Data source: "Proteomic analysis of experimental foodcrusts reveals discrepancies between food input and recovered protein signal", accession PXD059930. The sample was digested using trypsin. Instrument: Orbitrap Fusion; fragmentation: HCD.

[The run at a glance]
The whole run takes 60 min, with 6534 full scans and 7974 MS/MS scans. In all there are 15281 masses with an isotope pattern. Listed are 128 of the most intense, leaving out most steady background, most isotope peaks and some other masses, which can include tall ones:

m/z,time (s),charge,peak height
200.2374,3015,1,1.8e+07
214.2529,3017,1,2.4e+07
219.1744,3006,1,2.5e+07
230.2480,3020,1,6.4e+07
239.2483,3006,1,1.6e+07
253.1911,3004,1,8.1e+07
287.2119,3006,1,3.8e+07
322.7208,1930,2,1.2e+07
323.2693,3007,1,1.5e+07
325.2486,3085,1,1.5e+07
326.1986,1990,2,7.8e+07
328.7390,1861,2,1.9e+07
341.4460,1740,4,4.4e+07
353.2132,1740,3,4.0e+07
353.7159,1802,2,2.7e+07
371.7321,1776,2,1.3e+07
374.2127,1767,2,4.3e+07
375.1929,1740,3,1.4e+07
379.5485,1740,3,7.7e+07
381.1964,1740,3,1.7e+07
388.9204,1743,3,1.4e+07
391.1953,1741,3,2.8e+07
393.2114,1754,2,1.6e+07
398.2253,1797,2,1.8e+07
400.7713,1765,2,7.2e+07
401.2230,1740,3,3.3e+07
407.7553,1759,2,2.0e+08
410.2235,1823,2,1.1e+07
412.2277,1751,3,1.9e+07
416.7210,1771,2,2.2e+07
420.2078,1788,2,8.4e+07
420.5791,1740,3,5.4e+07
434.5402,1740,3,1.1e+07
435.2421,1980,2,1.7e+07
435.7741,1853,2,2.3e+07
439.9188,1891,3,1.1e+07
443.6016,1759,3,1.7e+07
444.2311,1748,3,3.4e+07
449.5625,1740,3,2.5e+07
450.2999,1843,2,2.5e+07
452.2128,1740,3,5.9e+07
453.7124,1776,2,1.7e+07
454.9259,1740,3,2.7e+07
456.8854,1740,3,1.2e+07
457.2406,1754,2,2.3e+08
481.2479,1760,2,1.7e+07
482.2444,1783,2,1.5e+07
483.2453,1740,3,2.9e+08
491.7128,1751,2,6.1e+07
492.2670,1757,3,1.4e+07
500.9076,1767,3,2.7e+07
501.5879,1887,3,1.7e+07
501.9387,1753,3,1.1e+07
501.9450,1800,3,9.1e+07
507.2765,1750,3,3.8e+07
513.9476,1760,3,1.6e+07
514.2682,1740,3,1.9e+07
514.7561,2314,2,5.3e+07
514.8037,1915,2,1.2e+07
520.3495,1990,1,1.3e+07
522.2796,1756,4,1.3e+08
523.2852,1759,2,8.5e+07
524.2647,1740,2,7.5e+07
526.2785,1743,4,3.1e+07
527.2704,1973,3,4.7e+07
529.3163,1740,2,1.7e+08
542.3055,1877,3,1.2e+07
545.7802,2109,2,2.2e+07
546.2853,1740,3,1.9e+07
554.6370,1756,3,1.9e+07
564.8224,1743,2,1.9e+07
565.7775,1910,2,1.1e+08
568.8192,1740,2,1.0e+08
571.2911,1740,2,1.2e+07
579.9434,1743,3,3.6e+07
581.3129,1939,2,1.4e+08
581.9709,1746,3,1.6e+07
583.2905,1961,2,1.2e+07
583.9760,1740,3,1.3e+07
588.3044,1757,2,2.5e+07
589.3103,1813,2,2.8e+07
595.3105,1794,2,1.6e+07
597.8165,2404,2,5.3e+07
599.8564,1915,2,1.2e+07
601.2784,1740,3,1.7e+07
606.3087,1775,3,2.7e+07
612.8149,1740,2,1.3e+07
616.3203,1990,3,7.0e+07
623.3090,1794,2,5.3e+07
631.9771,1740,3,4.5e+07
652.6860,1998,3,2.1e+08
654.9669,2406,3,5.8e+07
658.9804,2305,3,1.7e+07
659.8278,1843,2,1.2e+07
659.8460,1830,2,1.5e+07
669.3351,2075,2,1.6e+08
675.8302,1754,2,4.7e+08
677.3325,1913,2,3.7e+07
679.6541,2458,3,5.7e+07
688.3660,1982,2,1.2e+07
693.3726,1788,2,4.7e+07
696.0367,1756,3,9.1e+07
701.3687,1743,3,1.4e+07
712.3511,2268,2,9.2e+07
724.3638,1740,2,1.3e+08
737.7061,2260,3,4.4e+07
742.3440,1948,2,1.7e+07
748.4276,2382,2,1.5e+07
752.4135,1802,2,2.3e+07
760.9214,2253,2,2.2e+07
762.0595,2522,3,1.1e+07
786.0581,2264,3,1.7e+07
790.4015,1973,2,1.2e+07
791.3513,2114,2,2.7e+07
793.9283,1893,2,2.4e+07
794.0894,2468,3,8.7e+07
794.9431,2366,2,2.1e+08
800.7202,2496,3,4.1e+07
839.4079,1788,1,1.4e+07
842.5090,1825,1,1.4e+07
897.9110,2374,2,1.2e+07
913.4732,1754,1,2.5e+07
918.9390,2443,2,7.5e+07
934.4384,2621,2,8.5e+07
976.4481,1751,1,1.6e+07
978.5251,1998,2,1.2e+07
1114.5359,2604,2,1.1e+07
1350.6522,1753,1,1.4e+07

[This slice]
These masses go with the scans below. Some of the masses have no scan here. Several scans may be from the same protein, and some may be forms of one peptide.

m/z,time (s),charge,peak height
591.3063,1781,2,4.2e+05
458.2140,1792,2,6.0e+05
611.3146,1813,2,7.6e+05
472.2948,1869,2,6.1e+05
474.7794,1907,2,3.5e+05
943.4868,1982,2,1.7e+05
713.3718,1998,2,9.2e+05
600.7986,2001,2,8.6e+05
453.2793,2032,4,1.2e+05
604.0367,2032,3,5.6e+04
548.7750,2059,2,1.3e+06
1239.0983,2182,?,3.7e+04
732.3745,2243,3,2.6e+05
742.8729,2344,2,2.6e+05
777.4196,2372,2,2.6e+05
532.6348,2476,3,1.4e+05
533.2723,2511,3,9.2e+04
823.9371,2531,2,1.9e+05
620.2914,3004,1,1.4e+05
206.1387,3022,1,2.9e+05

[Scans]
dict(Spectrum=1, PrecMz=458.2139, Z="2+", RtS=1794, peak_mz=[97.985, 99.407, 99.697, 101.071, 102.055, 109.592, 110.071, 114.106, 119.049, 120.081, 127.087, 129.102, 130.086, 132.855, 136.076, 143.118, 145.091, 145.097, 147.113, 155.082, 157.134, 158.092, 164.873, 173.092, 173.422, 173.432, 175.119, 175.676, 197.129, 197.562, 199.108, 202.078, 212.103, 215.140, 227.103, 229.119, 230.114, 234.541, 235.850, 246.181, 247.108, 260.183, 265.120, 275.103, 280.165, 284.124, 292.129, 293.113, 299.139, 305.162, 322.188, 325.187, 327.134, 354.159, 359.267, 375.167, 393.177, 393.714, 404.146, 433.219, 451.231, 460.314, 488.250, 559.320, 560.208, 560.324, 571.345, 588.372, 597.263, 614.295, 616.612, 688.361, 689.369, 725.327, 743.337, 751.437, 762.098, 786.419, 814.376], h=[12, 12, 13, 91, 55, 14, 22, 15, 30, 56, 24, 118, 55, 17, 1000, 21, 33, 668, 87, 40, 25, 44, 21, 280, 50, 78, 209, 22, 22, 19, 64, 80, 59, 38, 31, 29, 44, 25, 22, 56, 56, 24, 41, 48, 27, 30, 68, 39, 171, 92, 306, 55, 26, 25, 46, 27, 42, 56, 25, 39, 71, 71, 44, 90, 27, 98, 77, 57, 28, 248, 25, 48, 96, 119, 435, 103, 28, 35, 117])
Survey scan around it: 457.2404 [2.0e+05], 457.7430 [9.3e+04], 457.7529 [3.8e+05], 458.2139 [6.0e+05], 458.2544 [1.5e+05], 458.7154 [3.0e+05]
Peaks accounted for:
* 175.12 = y1+ +R
* 322.19 = y2+ +F
* 451.23 = y3+ +E
* 614.30 = y4+ +Y
* 743.34 = y5+ +E
* 173.09 = b2+ +AT
* 158.09 = y1-NH3+
* 305.16 = y2-NH3+
* 433.22 = y3-H2O+
* 597.26 = y4-NH3+
* 299.14 = y4-NH3++
* 725.33 = y5-H2O+
* 155.08 = b2-H2O+
* 284.12 = b3-H2O+
* 145.10 = a2+
* 265.12 = int EY-CO
* 275.10 = int EY-H2O
* 293.11 = int EY
* 102.06 = immonium E
* 120.08 = immonium F
* 136.08 = immonium Y
First choice: ATEYEFR
Conf.: very high
From: Titin isoform X1 (ttn.2, A0A1S3PNJ9, Salmo salar)

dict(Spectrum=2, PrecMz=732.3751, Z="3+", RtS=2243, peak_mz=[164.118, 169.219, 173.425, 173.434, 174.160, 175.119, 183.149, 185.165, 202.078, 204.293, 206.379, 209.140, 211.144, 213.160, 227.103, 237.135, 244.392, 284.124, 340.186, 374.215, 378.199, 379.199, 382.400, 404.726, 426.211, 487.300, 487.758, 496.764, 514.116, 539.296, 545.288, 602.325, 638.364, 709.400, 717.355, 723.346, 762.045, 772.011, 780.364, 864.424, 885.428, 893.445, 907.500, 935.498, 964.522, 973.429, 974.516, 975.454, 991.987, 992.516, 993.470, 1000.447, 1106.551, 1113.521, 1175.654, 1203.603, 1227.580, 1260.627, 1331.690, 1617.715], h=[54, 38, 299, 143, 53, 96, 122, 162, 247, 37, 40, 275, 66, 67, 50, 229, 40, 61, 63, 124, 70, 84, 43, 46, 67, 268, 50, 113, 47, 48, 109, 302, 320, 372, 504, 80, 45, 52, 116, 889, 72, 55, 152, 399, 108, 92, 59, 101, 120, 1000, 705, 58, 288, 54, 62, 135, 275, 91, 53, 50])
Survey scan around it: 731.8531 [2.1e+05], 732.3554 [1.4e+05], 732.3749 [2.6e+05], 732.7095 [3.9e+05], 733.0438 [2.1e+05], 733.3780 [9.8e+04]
Peaks accounted for:
* 175.12 = y1+ +R
* 374.22 = y3+ +QA
* 487.30 = y4+ +I
* 602.33 = y5+ +D
* 717.36 = y6+ +D
* 864.42 = y7+ +F
* 993.47 = y8+ +E
* 1106.55 = y9+ +L
* 1203.60 = y10+ +P
* 1260.63 = y11+ +G
* 885.43 = y16++
* 991.99 = y18++ +GR
* 213.16 = b2+ +VI
* 638.36 = b6+
* 709.40 = b7+ +A
* 935.50 = b9+ +PE
* 992.52 = b10+ +G
* 496.76 = b10++
* 545.29 = b11++ +P
* 1331.69 = b13+ +LE
* 975.45 = y8-H2O+
* 974.52 = b10-H2O+
* 487.76 = b10-H2O++
* 185.17 = a2+
* 907.50 = a9+
* 964.52 = a10+
* 183.15 = int PL-CO
* 211.14 = int PL
* 227.10 = int PE
* 284.12 = int PDA
* 340.19 = int PLE
* 426.21 = int GRPD
First choice: VIGRPDAPEGPLEFDDIQAR
Conf.: very high
From: Titin isoform X1 (ttn.2, A0A1S3PNJ9, Salmo salar)

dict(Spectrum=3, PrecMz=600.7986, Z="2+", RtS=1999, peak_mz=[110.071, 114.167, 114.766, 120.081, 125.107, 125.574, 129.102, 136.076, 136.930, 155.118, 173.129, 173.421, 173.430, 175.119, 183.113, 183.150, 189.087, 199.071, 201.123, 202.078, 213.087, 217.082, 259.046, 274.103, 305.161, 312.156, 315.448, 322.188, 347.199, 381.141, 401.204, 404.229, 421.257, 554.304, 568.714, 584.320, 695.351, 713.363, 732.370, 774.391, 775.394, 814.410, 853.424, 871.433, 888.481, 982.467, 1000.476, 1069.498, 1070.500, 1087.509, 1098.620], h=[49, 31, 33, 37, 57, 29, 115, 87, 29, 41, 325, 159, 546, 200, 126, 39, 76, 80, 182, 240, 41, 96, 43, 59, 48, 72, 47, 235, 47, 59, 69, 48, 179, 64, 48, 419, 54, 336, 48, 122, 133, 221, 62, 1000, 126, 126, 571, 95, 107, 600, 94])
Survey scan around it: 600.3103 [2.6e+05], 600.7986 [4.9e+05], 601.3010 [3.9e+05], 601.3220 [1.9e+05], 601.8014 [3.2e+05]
Peaks accounted for:
* 175.12 = y1+ +R
* 322.19 = y2+ +F
* 421.26 = y3+ +V
* 584.32 = y4+ +Y
* 713.36 = y5+ +E
* 814.41 = y6+ +T
* 871.43 = y7+ +G
* 1000.48 = y8+ +E
* 1087.51 = y9+ +S
* 201.12 = b2+ +LS
* 305.16 = y2-NH3+
* 404.23 = y3-NH3+
* 695.35 = y5-H2O+
* 853.42 = y7-H2O+
* 982.47 = y8-H2O+
* 1069.50 = y9-H2O+
* 183.11 = b2-H2O+
* 312.16 = b3-H2O+
* 173.13 = a2+
* 189.09 = int SE-CO
* 199.07 = int SE-H2O
* 217.08 = int SE
* 274.10 = int SEG
* 120.08 = immonium F
* 136.08 = immonium Y
* 1070.50 = y9-H2O+ isotope
First choice: LSEGTEYVFR
Conf.: very high
From: Titin isoform X1 (ttn.2, A0A1S3PNJ9, Salmo salar)

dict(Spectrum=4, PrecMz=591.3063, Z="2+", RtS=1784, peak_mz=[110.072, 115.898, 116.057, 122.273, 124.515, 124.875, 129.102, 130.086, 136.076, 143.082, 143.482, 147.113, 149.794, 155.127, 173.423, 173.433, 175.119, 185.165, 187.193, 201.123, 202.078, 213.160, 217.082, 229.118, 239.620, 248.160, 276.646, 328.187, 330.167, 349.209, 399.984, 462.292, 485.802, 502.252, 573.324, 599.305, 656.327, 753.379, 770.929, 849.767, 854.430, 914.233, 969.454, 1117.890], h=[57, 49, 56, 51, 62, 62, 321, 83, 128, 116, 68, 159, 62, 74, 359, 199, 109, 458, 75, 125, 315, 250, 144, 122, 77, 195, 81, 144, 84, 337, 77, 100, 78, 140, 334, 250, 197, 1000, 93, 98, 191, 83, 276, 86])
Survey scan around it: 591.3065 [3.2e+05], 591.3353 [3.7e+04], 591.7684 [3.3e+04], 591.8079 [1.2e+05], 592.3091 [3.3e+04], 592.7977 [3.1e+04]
Peaks accounted for:
* 147.11 = y1+ +K
* 502.25 = y4+ +PEE
* 599.31 = y5+ +P
* 656.33 = y6+ +G
* 753.38 = y7+ +P
* 854.43 = y8+ +T
* 969.45 = y9+ +D
* 213.16 = b2+ +VL
* 328.19 = b3+ +D
* 129.10 = y1-H2O+
* 130.09 = y1-NH3+
* 185.17 = a2+
* 201.12 = int LD-CO
* 217.08 = int DT
* 229.12 = int LD
* 330.17 = int LDT
First choice: VLDTPGPPEEK
Conf.: very high
From: Titin isoform X1 (ttn.2, A0A1S3PNJ9, Salmo salar)

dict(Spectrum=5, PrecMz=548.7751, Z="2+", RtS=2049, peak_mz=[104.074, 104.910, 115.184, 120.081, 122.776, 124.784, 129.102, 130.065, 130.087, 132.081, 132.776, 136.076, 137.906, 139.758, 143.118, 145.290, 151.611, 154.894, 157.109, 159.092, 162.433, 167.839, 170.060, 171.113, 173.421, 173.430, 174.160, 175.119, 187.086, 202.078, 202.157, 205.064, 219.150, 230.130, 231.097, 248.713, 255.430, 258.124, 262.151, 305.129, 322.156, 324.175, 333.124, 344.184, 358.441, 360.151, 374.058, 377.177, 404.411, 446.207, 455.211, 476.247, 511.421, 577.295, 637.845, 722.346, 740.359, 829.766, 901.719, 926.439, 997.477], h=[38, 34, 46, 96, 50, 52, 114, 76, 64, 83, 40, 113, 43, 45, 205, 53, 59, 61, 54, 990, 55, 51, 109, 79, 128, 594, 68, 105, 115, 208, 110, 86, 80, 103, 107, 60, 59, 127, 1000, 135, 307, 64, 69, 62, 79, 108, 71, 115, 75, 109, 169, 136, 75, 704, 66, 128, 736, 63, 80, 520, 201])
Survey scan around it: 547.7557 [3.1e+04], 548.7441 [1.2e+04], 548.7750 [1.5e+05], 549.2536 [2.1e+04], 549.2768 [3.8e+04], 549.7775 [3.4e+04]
Peaks accounted for:
* 175.12 = y1+ +R
* 262.15 = y2+ +S
* 377.18 = y3+ +D
* 476.25 = y4+ +V
* 577.30 = y5+ +T
* 740.36 = y6+ +Y
* 926.44 = y7+ +W
* 997.48 = y8+ +A
* 171.11 = b2+ +VA
* 157.11 = y1-H2O+
* 360.15 = y3-NH3+
* 722.35 = y6-H2O+
* 455.21 = y7-NH3++
* 143.12 = a2+
* 230.13 = int AW-CO
* 258.12 = int AW
* 136.08 = immonium Y
* 159.09 = immonium W
First choice: VAWYTVDSR
Conf.: very high
From: Titin isoform X1 (ttn.2, A0A1S3PNJ9, Salmo salar)

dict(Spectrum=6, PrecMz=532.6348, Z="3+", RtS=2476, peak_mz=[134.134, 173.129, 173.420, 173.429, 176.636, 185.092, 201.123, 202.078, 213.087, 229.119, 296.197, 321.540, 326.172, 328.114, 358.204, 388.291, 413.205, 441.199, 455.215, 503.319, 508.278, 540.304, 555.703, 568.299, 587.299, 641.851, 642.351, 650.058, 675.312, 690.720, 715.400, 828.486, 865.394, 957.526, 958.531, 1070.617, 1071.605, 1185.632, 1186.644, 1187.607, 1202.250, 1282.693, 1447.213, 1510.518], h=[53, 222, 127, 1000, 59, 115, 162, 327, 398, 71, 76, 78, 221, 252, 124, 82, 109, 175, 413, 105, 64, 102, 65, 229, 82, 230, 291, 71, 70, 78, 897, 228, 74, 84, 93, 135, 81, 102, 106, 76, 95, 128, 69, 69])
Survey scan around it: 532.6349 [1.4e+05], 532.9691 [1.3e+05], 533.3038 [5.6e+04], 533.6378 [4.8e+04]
Peaks accounted for:
* 388.29 = y3+ +LKK
* 503.32 = y4+ +D
* 715.40 = y6+ +PD
* 358.20 = y6++
* 828.49 = y7+ +L
* 957.53 = y8+ +E
* 1070.62 = y9+ +L
* 1185.63 = y10+ +D
* 1282.69 = y11+ +P
* 641.85 = y11++
* 201.12 = b2+ +LS
* 296.20 = b3-H2O+
* 508.28 = b5-H2O+
* 173.13 = a2+
* 326.17 = int IPD
* 328.11 = int PDD
* 413.21 = int SIPD
* 441.20 = int LPDD
* 455.22 = int PDLE
* 568.30 = int PDLEL
* 642.35 = y11++ isotope
* 958.53 = y8+ isotope
* 1186.64 = y10+ isotope
First choice: LSIPDLELPDDLKK
Conf.: very high
From: Titin isoform X1 (ttn.2, A0A1S3PNJ9, Salmo salar)

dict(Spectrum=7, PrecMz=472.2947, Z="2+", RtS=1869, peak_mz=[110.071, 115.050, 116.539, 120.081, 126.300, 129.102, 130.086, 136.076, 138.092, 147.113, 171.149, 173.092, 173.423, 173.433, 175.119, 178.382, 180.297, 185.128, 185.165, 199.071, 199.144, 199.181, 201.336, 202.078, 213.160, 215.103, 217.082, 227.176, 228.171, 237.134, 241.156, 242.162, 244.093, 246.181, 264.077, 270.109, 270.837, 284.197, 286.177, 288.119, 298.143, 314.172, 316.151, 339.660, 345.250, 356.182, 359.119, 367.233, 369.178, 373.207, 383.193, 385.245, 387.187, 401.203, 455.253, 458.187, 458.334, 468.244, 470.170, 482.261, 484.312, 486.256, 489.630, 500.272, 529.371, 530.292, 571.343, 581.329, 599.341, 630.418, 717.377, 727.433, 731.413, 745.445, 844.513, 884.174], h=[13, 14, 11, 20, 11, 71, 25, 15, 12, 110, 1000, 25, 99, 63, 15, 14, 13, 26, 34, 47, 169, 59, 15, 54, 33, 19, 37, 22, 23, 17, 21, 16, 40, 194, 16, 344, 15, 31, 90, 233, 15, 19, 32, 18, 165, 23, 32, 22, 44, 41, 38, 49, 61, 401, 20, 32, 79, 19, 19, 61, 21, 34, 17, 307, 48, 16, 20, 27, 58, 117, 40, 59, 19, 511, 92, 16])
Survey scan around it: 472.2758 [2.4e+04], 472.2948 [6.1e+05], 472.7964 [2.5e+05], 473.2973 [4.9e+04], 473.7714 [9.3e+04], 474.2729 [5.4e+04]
Peaks accounted for:
* 147.11 = y1+ +K
* 246.18 = y2+ +V
* 345.25 = y3+ +V
* 458.33 = y4+ +L
* 529.37 = y5+ +A
* 630.42 = y6+ +T
* 745.45 = y7+ +D
* 844.51 = y8+ +V
* 199.14 = b2+ +VV
* 314.17 = b3+ +D
* 486.26 = b5+ +TA
* 599.34 = b6+ +L
* 129.10 = y1-H2O+
* 130.09 = y1-NH3+
* 228.17 = y2-H2O+
* 727.43 = y7-H2O+
* 468.24 = b5-H2O+
* 581.33 = b6-H2O+
* 171.15 = a2+
* 286.18 = a3+
* 571.34 = a6+
* 173.09 = int TA
* 185.13 = int AL
* 185.17 = int LV-CO
* 199.07 = int DT-H2O
* 213.16 = int LV
* 215.10 = int VD
* 217.08 = int DT
* 270.11 = int DTA-H2O
* 284.20 = int ALV
* 288.12 = int DTA
* 316.15 = int VDT
* 385.25 = int TALV
* 387.19 = int VDTA
* 401.20 = int DTAL
First choice: VVDTALVVK
Conf.: very high
From: Titin isoform X1 (ttn.2, A0A1S3PNJ9, Salmo salar)

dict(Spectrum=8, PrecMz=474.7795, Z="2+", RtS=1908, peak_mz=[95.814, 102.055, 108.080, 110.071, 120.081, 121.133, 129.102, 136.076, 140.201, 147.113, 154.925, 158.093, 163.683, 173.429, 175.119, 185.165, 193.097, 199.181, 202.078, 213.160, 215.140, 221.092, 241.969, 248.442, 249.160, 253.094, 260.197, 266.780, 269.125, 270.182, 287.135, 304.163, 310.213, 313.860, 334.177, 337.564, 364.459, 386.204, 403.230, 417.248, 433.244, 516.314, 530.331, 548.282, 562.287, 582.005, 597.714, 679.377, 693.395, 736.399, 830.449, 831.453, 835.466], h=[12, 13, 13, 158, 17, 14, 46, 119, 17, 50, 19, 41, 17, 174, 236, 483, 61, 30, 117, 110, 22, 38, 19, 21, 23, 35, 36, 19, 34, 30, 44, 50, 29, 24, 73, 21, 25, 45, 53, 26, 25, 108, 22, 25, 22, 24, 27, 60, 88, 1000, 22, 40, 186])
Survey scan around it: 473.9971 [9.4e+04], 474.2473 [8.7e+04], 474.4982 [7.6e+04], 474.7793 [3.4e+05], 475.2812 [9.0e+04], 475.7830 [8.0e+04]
Peaks accounted for:
* 175.12 = y1+ +R
* 304.16 = y2+ +E
* 403.23 = y3+ +V
* 516.31 = y4+ +I
* 679.38 = y5+ +Y
* 736.40 = y6+ +G
* 835.47 = y7+ +V
* 213.16 = b2+ +IV
* 270.18 = b3+ +G
* 433.24 = b4+ +Y
* 158.09 = y1-NH3+
* 287.14 = y2-NH3+
* 386.20 = y3-NH3+
* 185.17 = a2+
* 193.10 = int GY-CO
* 221.09 = int GY
* 334.18 = int GYI
* 102.06 = immonium E
* 136.08 = immonium Y
First choice: IVGYIVER
Conf.: very high
From: Titin isoform X1 (ttn.2, A0A1S3PNJ9, Salmo salar)

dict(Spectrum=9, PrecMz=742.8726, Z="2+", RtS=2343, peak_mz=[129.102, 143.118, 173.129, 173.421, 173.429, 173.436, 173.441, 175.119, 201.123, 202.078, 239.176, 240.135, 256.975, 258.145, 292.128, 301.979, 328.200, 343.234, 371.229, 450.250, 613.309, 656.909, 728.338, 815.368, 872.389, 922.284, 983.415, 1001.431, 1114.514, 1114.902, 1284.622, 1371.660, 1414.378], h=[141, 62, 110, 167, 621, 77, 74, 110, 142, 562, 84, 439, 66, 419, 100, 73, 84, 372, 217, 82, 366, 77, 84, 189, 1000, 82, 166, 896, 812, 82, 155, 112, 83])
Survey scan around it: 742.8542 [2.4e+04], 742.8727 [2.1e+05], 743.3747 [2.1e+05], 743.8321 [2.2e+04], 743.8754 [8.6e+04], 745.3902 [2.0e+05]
Peaks accounted for:
* 175.12 = y1+ +R
* 450.25 = y3+ +QF
* 613.31 = y4+ +Y
* 728.34 = y5+ +D
* 815.37 = y6+ +S
* 872.39 = y7+ +G
* 1001.43 = y8+ +E
* 1114.51 = y9+ +L
* 1284.62 = y11+ +GL
* 1371.66 = y12+ +S
* 201.12 = b2+ +IS
* 258.15 = b3+ +G
* 371.23 = b4+ +L
* 983.42 = y8-H2O+
* 240.14 = b3-H2O+
* 173.13 = a2+
* 343.23 = a4+
* 292.13 = int YQ
First choice: ISGLLEGSDYQFR
Conf.: very high
From: Titin isoform X1 (ttn.2, A0A1S3PNJ9, Salmo salar)

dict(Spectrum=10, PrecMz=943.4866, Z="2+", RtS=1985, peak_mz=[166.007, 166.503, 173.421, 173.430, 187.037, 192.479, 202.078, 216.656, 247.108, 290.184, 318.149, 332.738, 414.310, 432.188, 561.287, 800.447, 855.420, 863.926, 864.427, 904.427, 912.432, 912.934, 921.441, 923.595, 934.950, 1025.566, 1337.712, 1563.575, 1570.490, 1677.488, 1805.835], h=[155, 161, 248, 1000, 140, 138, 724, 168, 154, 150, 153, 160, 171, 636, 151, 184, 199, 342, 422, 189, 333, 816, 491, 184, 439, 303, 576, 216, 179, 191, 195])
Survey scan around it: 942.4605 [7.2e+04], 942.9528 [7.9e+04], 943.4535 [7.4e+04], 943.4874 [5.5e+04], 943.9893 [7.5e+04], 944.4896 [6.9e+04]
Peaks accounted for:
* 800.45 = y8+
* 1025.57 = y11+ +PGA
* 1337.71 = y14+ +PSQ
* 432.19 = b4-H2O+
First choice: NAYTVPSQPGAPEVTAVGK
Conf.: low
From: Titin isoform X1 (ttn.2, A0A1S3PNJ9, Salmo salar), if the peptide is right

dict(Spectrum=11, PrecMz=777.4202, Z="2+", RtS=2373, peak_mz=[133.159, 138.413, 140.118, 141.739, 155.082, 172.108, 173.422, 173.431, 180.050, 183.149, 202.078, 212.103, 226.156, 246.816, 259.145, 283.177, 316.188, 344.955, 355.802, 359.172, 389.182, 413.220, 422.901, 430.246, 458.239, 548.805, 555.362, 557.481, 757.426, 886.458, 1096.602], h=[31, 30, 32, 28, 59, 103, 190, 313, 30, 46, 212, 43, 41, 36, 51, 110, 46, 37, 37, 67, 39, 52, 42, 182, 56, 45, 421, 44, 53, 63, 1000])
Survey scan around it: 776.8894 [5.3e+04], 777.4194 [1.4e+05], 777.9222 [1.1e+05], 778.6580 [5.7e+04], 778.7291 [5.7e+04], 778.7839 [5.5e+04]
Peaks accounted for:
* 555.36 = y5+
* 757.43 = y7+ +SD
* 886.46 = y8+ +E
* 1096.60 = y10+ +PL
* 548.81 = y10++
* 359.17 = b4+
* 458.24 = b5+ +V
* 430.25 = a5+
* 155.08 = int GP
* 212.10 = int GPG
First choice: FGPGVPLESDPVIAR
Conf.: high
From: Titin isoform X1 (ttn.2, A0A1S3PNJ9, Salmo salar)

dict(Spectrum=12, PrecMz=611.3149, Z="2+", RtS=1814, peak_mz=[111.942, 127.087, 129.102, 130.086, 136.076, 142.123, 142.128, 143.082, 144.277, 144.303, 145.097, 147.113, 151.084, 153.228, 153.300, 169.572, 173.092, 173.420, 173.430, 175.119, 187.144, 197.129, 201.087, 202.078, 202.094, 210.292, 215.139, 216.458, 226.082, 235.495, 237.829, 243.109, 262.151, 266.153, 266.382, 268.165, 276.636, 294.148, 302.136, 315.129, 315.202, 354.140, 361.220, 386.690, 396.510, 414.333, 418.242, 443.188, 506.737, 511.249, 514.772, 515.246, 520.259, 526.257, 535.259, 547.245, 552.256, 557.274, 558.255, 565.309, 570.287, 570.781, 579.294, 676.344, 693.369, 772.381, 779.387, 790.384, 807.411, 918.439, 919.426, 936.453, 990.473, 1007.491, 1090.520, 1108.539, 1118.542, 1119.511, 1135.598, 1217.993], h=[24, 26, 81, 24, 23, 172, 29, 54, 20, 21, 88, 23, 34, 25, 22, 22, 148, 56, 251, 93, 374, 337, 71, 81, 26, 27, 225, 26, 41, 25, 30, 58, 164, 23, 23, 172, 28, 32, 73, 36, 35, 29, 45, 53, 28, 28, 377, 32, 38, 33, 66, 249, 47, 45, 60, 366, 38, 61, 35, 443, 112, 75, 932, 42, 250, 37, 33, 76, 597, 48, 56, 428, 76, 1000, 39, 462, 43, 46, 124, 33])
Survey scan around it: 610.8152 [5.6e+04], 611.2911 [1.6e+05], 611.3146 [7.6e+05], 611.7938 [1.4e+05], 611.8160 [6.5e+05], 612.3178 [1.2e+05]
Peaks accounted for:
* 175.12 = y1+ +R
* 262.15 = y2+ +S
* 361.22 = y3+ +V
* 418.24 = y4+ +G
* 565.31 = y5+ +F
* 693.37 = y6+ +Q
* 807.41 = y7+ +N
* 936.45 = y8+ +E
* 1007.49 = y9+ +A
* 1108.54 = y10+ +T
* 215.14 = b2+ +IT
* 676.34 = y6-NH3+
* 790.38 = y7-NH3+
* 918.44 = y8-H2O+
* 919.43 = y8-NH3+
* 990.47 = y9-NH3+
* 1090.52 = y10-H2O+
* 197.13 = b2-H2O+
* 268.17 = b3-H2O+
* 511.25 = b5-H2O+
* 187.14 = a2+
* 145.10 = int TA-CO
* 173.09 = int TA
* 201.09 = int AE
* 243.11 = int NQ
* 302.14 = int TAE
* 315.13 = int AEN
* 443.19 = int AENQ
First choice: ITAENQFGVSR
Conf.: very high
From: Titin isoform X1 (ttn.2, A0A1S3PNJ9, Salmo salar)

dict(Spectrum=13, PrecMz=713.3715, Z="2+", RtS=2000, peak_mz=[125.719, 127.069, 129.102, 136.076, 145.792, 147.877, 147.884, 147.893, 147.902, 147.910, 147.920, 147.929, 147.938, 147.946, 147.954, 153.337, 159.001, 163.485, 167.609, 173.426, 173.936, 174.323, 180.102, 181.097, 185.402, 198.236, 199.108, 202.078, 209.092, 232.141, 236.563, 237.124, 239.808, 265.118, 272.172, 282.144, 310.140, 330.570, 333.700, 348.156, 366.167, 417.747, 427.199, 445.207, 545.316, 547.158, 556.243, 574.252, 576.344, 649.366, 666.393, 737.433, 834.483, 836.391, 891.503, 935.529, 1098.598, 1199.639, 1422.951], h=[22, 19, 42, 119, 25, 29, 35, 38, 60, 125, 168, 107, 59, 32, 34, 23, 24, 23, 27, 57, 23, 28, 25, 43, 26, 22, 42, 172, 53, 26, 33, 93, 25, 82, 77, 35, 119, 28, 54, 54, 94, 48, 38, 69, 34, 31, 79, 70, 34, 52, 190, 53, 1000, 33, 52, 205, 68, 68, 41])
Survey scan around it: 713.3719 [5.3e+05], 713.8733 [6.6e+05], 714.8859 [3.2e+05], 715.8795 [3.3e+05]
Peaks accounted for:
* 272.17 = y2+ +PR
* 666.39 = y6+
* 333.70 = y6++
* 737.43 = y7+ +A
* 834.48 = y8+ +P
* 417.75 = y8++
* 935.53 = y9+ +T
* 1098.60 = y10+ +Y
* 1199.64 = y11+ +T
* 649.37 = y6-NH3+
* 209.09 = b2-H2O+
* 310.14 = b3-H2O+
* 574.25 = b5-H2O+
* 199.11 = a2+
* 237.12 = int TY-CO
* 265.12 = int TY
* 282.14 = int PPS
* 348.16 = int TYT-H2O
* 366.17 = int TYT
* 136.08 = immonium Y
First choice: EPTYTPAPPSIPR
Conf.: very high
From: Titin isoform X1 (ttn.2, A0A1S3PNJ9, Salmo salar)

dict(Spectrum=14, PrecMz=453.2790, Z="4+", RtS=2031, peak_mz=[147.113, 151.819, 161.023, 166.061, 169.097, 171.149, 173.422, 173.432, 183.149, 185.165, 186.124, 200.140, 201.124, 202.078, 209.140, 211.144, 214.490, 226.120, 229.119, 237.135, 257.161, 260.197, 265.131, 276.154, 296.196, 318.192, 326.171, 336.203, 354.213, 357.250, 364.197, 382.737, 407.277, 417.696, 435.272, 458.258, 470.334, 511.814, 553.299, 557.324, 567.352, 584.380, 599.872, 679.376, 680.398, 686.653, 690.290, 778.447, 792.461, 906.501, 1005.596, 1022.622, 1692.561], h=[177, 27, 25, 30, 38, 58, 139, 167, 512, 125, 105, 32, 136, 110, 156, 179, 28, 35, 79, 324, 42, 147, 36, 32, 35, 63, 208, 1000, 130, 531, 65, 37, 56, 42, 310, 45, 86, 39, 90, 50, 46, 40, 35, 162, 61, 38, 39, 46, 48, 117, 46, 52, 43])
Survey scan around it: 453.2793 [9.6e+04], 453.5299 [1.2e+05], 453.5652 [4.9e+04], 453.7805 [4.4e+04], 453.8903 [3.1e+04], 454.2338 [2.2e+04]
Peaks accounted for:
* 147.11 = y1+ +K
* 260.20 = y2+ +I
* 357.25 = y3+ +P
* 470.33 = y4+ +I
* 584.38 = y5+ +N
* 1022.62 = y9+
* 511.81 = y9++
* 336.20 = b3+ +VVH
* 435.27 = b4+ +V
* 557.32 = b11++
* 567.35 = y5-NH3+
* 1005.60 = y9-NH3+
* 318.19 = b3-H2O+
* 171.15 = a2+
* 407.28 = a4+
* 169.10 = int PA
* 183.15 = int PI-CO
* 186.12 = int GK
* 201.12 = int ID-CO
* 209.14 = int VH-CO
* 211.14 = int PI
* 226.12 = int PAG
* 229.12 = int ID
* 237.14 = int VH
* 257.16 = int AGK
* 326.17 = int PID
* 354.21 = int PAGK
* 553.30 = int PIDLN
First choice: VVHVPAGKPIDLNIPIK
Conf.: very high
From: Titin isoform X1 (ttn.2, A0A1S3PNJ9, Salmo salar)

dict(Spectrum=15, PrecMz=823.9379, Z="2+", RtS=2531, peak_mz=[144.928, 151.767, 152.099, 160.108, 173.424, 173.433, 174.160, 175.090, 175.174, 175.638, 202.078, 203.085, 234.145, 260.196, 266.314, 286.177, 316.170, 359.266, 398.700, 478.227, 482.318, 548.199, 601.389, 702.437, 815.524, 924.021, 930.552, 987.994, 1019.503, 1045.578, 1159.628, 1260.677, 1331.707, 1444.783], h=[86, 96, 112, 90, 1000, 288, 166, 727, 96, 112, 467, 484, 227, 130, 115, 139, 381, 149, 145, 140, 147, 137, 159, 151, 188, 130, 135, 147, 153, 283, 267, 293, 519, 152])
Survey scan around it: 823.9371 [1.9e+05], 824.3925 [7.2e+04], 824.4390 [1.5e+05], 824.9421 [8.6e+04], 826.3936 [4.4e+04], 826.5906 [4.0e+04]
Peaks accounted for:
* 260.20 = y2+ +IK
* 359.27 = y3+ +V
* 601.39 = y5+ +EL
* 702.44 = y6+ +T
* 815.52 = y7+ +I
* 930.55 = y8+ +D
* 1045.58 = y9+ +D
* 1159.63 = y10+ +N
* 1260.68 = y11+ +T
* 1331.71 = y12+ +A
* 1444.78 = y13+ +I
* 203.09 = b2+ +AM
* 316.17 = b3+ +I
* 175.09 = a2+
* 286.18 = int IAT
First choice: AMIATNDDITELVIK
Conf.: very high
From: Titin isoform X1 (ttn.2, A0A1S3PNJ9, Salmo salar)

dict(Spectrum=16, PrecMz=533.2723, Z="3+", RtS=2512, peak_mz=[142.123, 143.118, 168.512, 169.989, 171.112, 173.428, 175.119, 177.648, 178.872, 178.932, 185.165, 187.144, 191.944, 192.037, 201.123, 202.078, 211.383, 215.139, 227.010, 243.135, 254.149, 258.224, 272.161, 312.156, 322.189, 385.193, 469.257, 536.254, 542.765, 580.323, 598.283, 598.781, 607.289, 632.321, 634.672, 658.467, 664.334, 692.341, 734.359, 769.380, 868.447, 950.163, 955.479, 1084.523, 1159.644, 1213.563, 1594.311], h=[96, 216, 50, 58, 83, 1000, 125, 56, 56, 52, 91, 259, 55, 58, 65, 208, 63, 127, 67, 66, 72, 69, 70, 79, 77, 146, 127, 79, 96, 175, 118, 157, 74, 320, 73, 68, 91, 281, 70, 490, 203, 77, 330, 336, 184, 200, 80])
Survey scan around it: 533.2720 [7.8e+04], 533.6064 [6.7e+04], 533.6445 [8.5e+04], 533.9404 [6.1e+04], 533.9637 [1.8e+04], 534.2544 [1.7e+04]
Peaks accounted for:
* 175.12 = y1+ +R
* 322.19 = y2+ +F
* 469.26 = y3+ +F
* 632.32 = y4+ +Y
* 769.38 = y5+ +H
* 385.19 = y5++
* 868.45 = y6+ +V
* 955.48 = y7+ +S
* 1084.52 = y8+ +E
* 542.77 = y8++
* 1213.56 = y9+ +E
* 607.29 = y9++
* 692.34 = y11++ +GL
* 215.14 = b2+ +IT
* 272.16 = b3+ +G
* 598.28 = y9-H2O++
* 254.15 = b3-H2O+
* 187.14 = a2+
* 143.12 = int GL-CO
* 171.11 = int GL
* 243.14 = int LE
* 598.78 = y9-H2O++ isotope
First choice: ITGLEESVHYFFR
Conf.: very high
From: Titin isoform X1 (ttn.2, A0A1S3PNJ9, Salmo salar)

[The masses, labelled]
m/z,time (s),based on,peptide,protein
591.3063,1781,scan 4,VLDTPGPPEEK,ttn.2
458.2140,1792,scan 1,ATEYEFR,ttn.2
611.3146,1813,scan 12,ITAENQFGVSR,ttn.2
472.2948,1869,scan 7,VVDTALVVK,ttn.2
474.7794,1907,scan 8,IVGYIVER,ttn.2
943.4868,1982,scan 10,NAYTVPSQPGAPEVTAVGK (uncertain),"ttn.2, if the peptide is right"
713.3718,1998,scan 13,EPTYTPAPPSIPR,ttn.2
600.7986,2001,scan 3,LSEGTEYVFR,ttn.2
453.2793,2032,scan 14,VVHVPAGKPIDLNIPIK,ttn.2
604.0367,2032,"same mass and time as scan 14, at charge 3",VVHVPAGKPIDLNIPIK,ttn.2
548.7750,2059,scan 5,VAWYTVDSR,ttn.2
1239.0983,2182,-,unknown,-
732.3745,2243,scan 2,VIGRPDAPEGPLEFDDIQAR,ttn.2
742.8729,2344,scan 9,ISGLLEGSDYQFR,ttn.2
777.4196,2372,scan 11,FGPGVPLESDPVIAR,ttn.2
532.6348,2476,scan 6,LSIPDLELPDDLKK,ttn.2
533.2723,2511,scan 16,ITGLEESVHYFFR,ttn.2
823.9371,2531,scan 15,AMIATNDDITELVIK,ttn.2
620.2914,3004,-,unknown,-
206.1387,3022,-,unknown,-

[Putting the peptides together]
- Scans 1, 2, 3, 4, 5, 6, 7, 8, 9, 11, 12, 13, 14, 15 and 16: 15 peptides of Titin isoform X1 (ttn.2, A0A1S3PNJ9, Salmo salar). These scans cover residues 27417-27424, 27586-27596, 27670-27684, 27752-27764, 27787-27799, 27890-27903, 28047-28059, 28196-28212, 28346-28355, 28631-28645, 28674-28693, 28723-28740, 28752-28762 and 28948-28954 of its 31676 residues. Scan 10 may belong here too.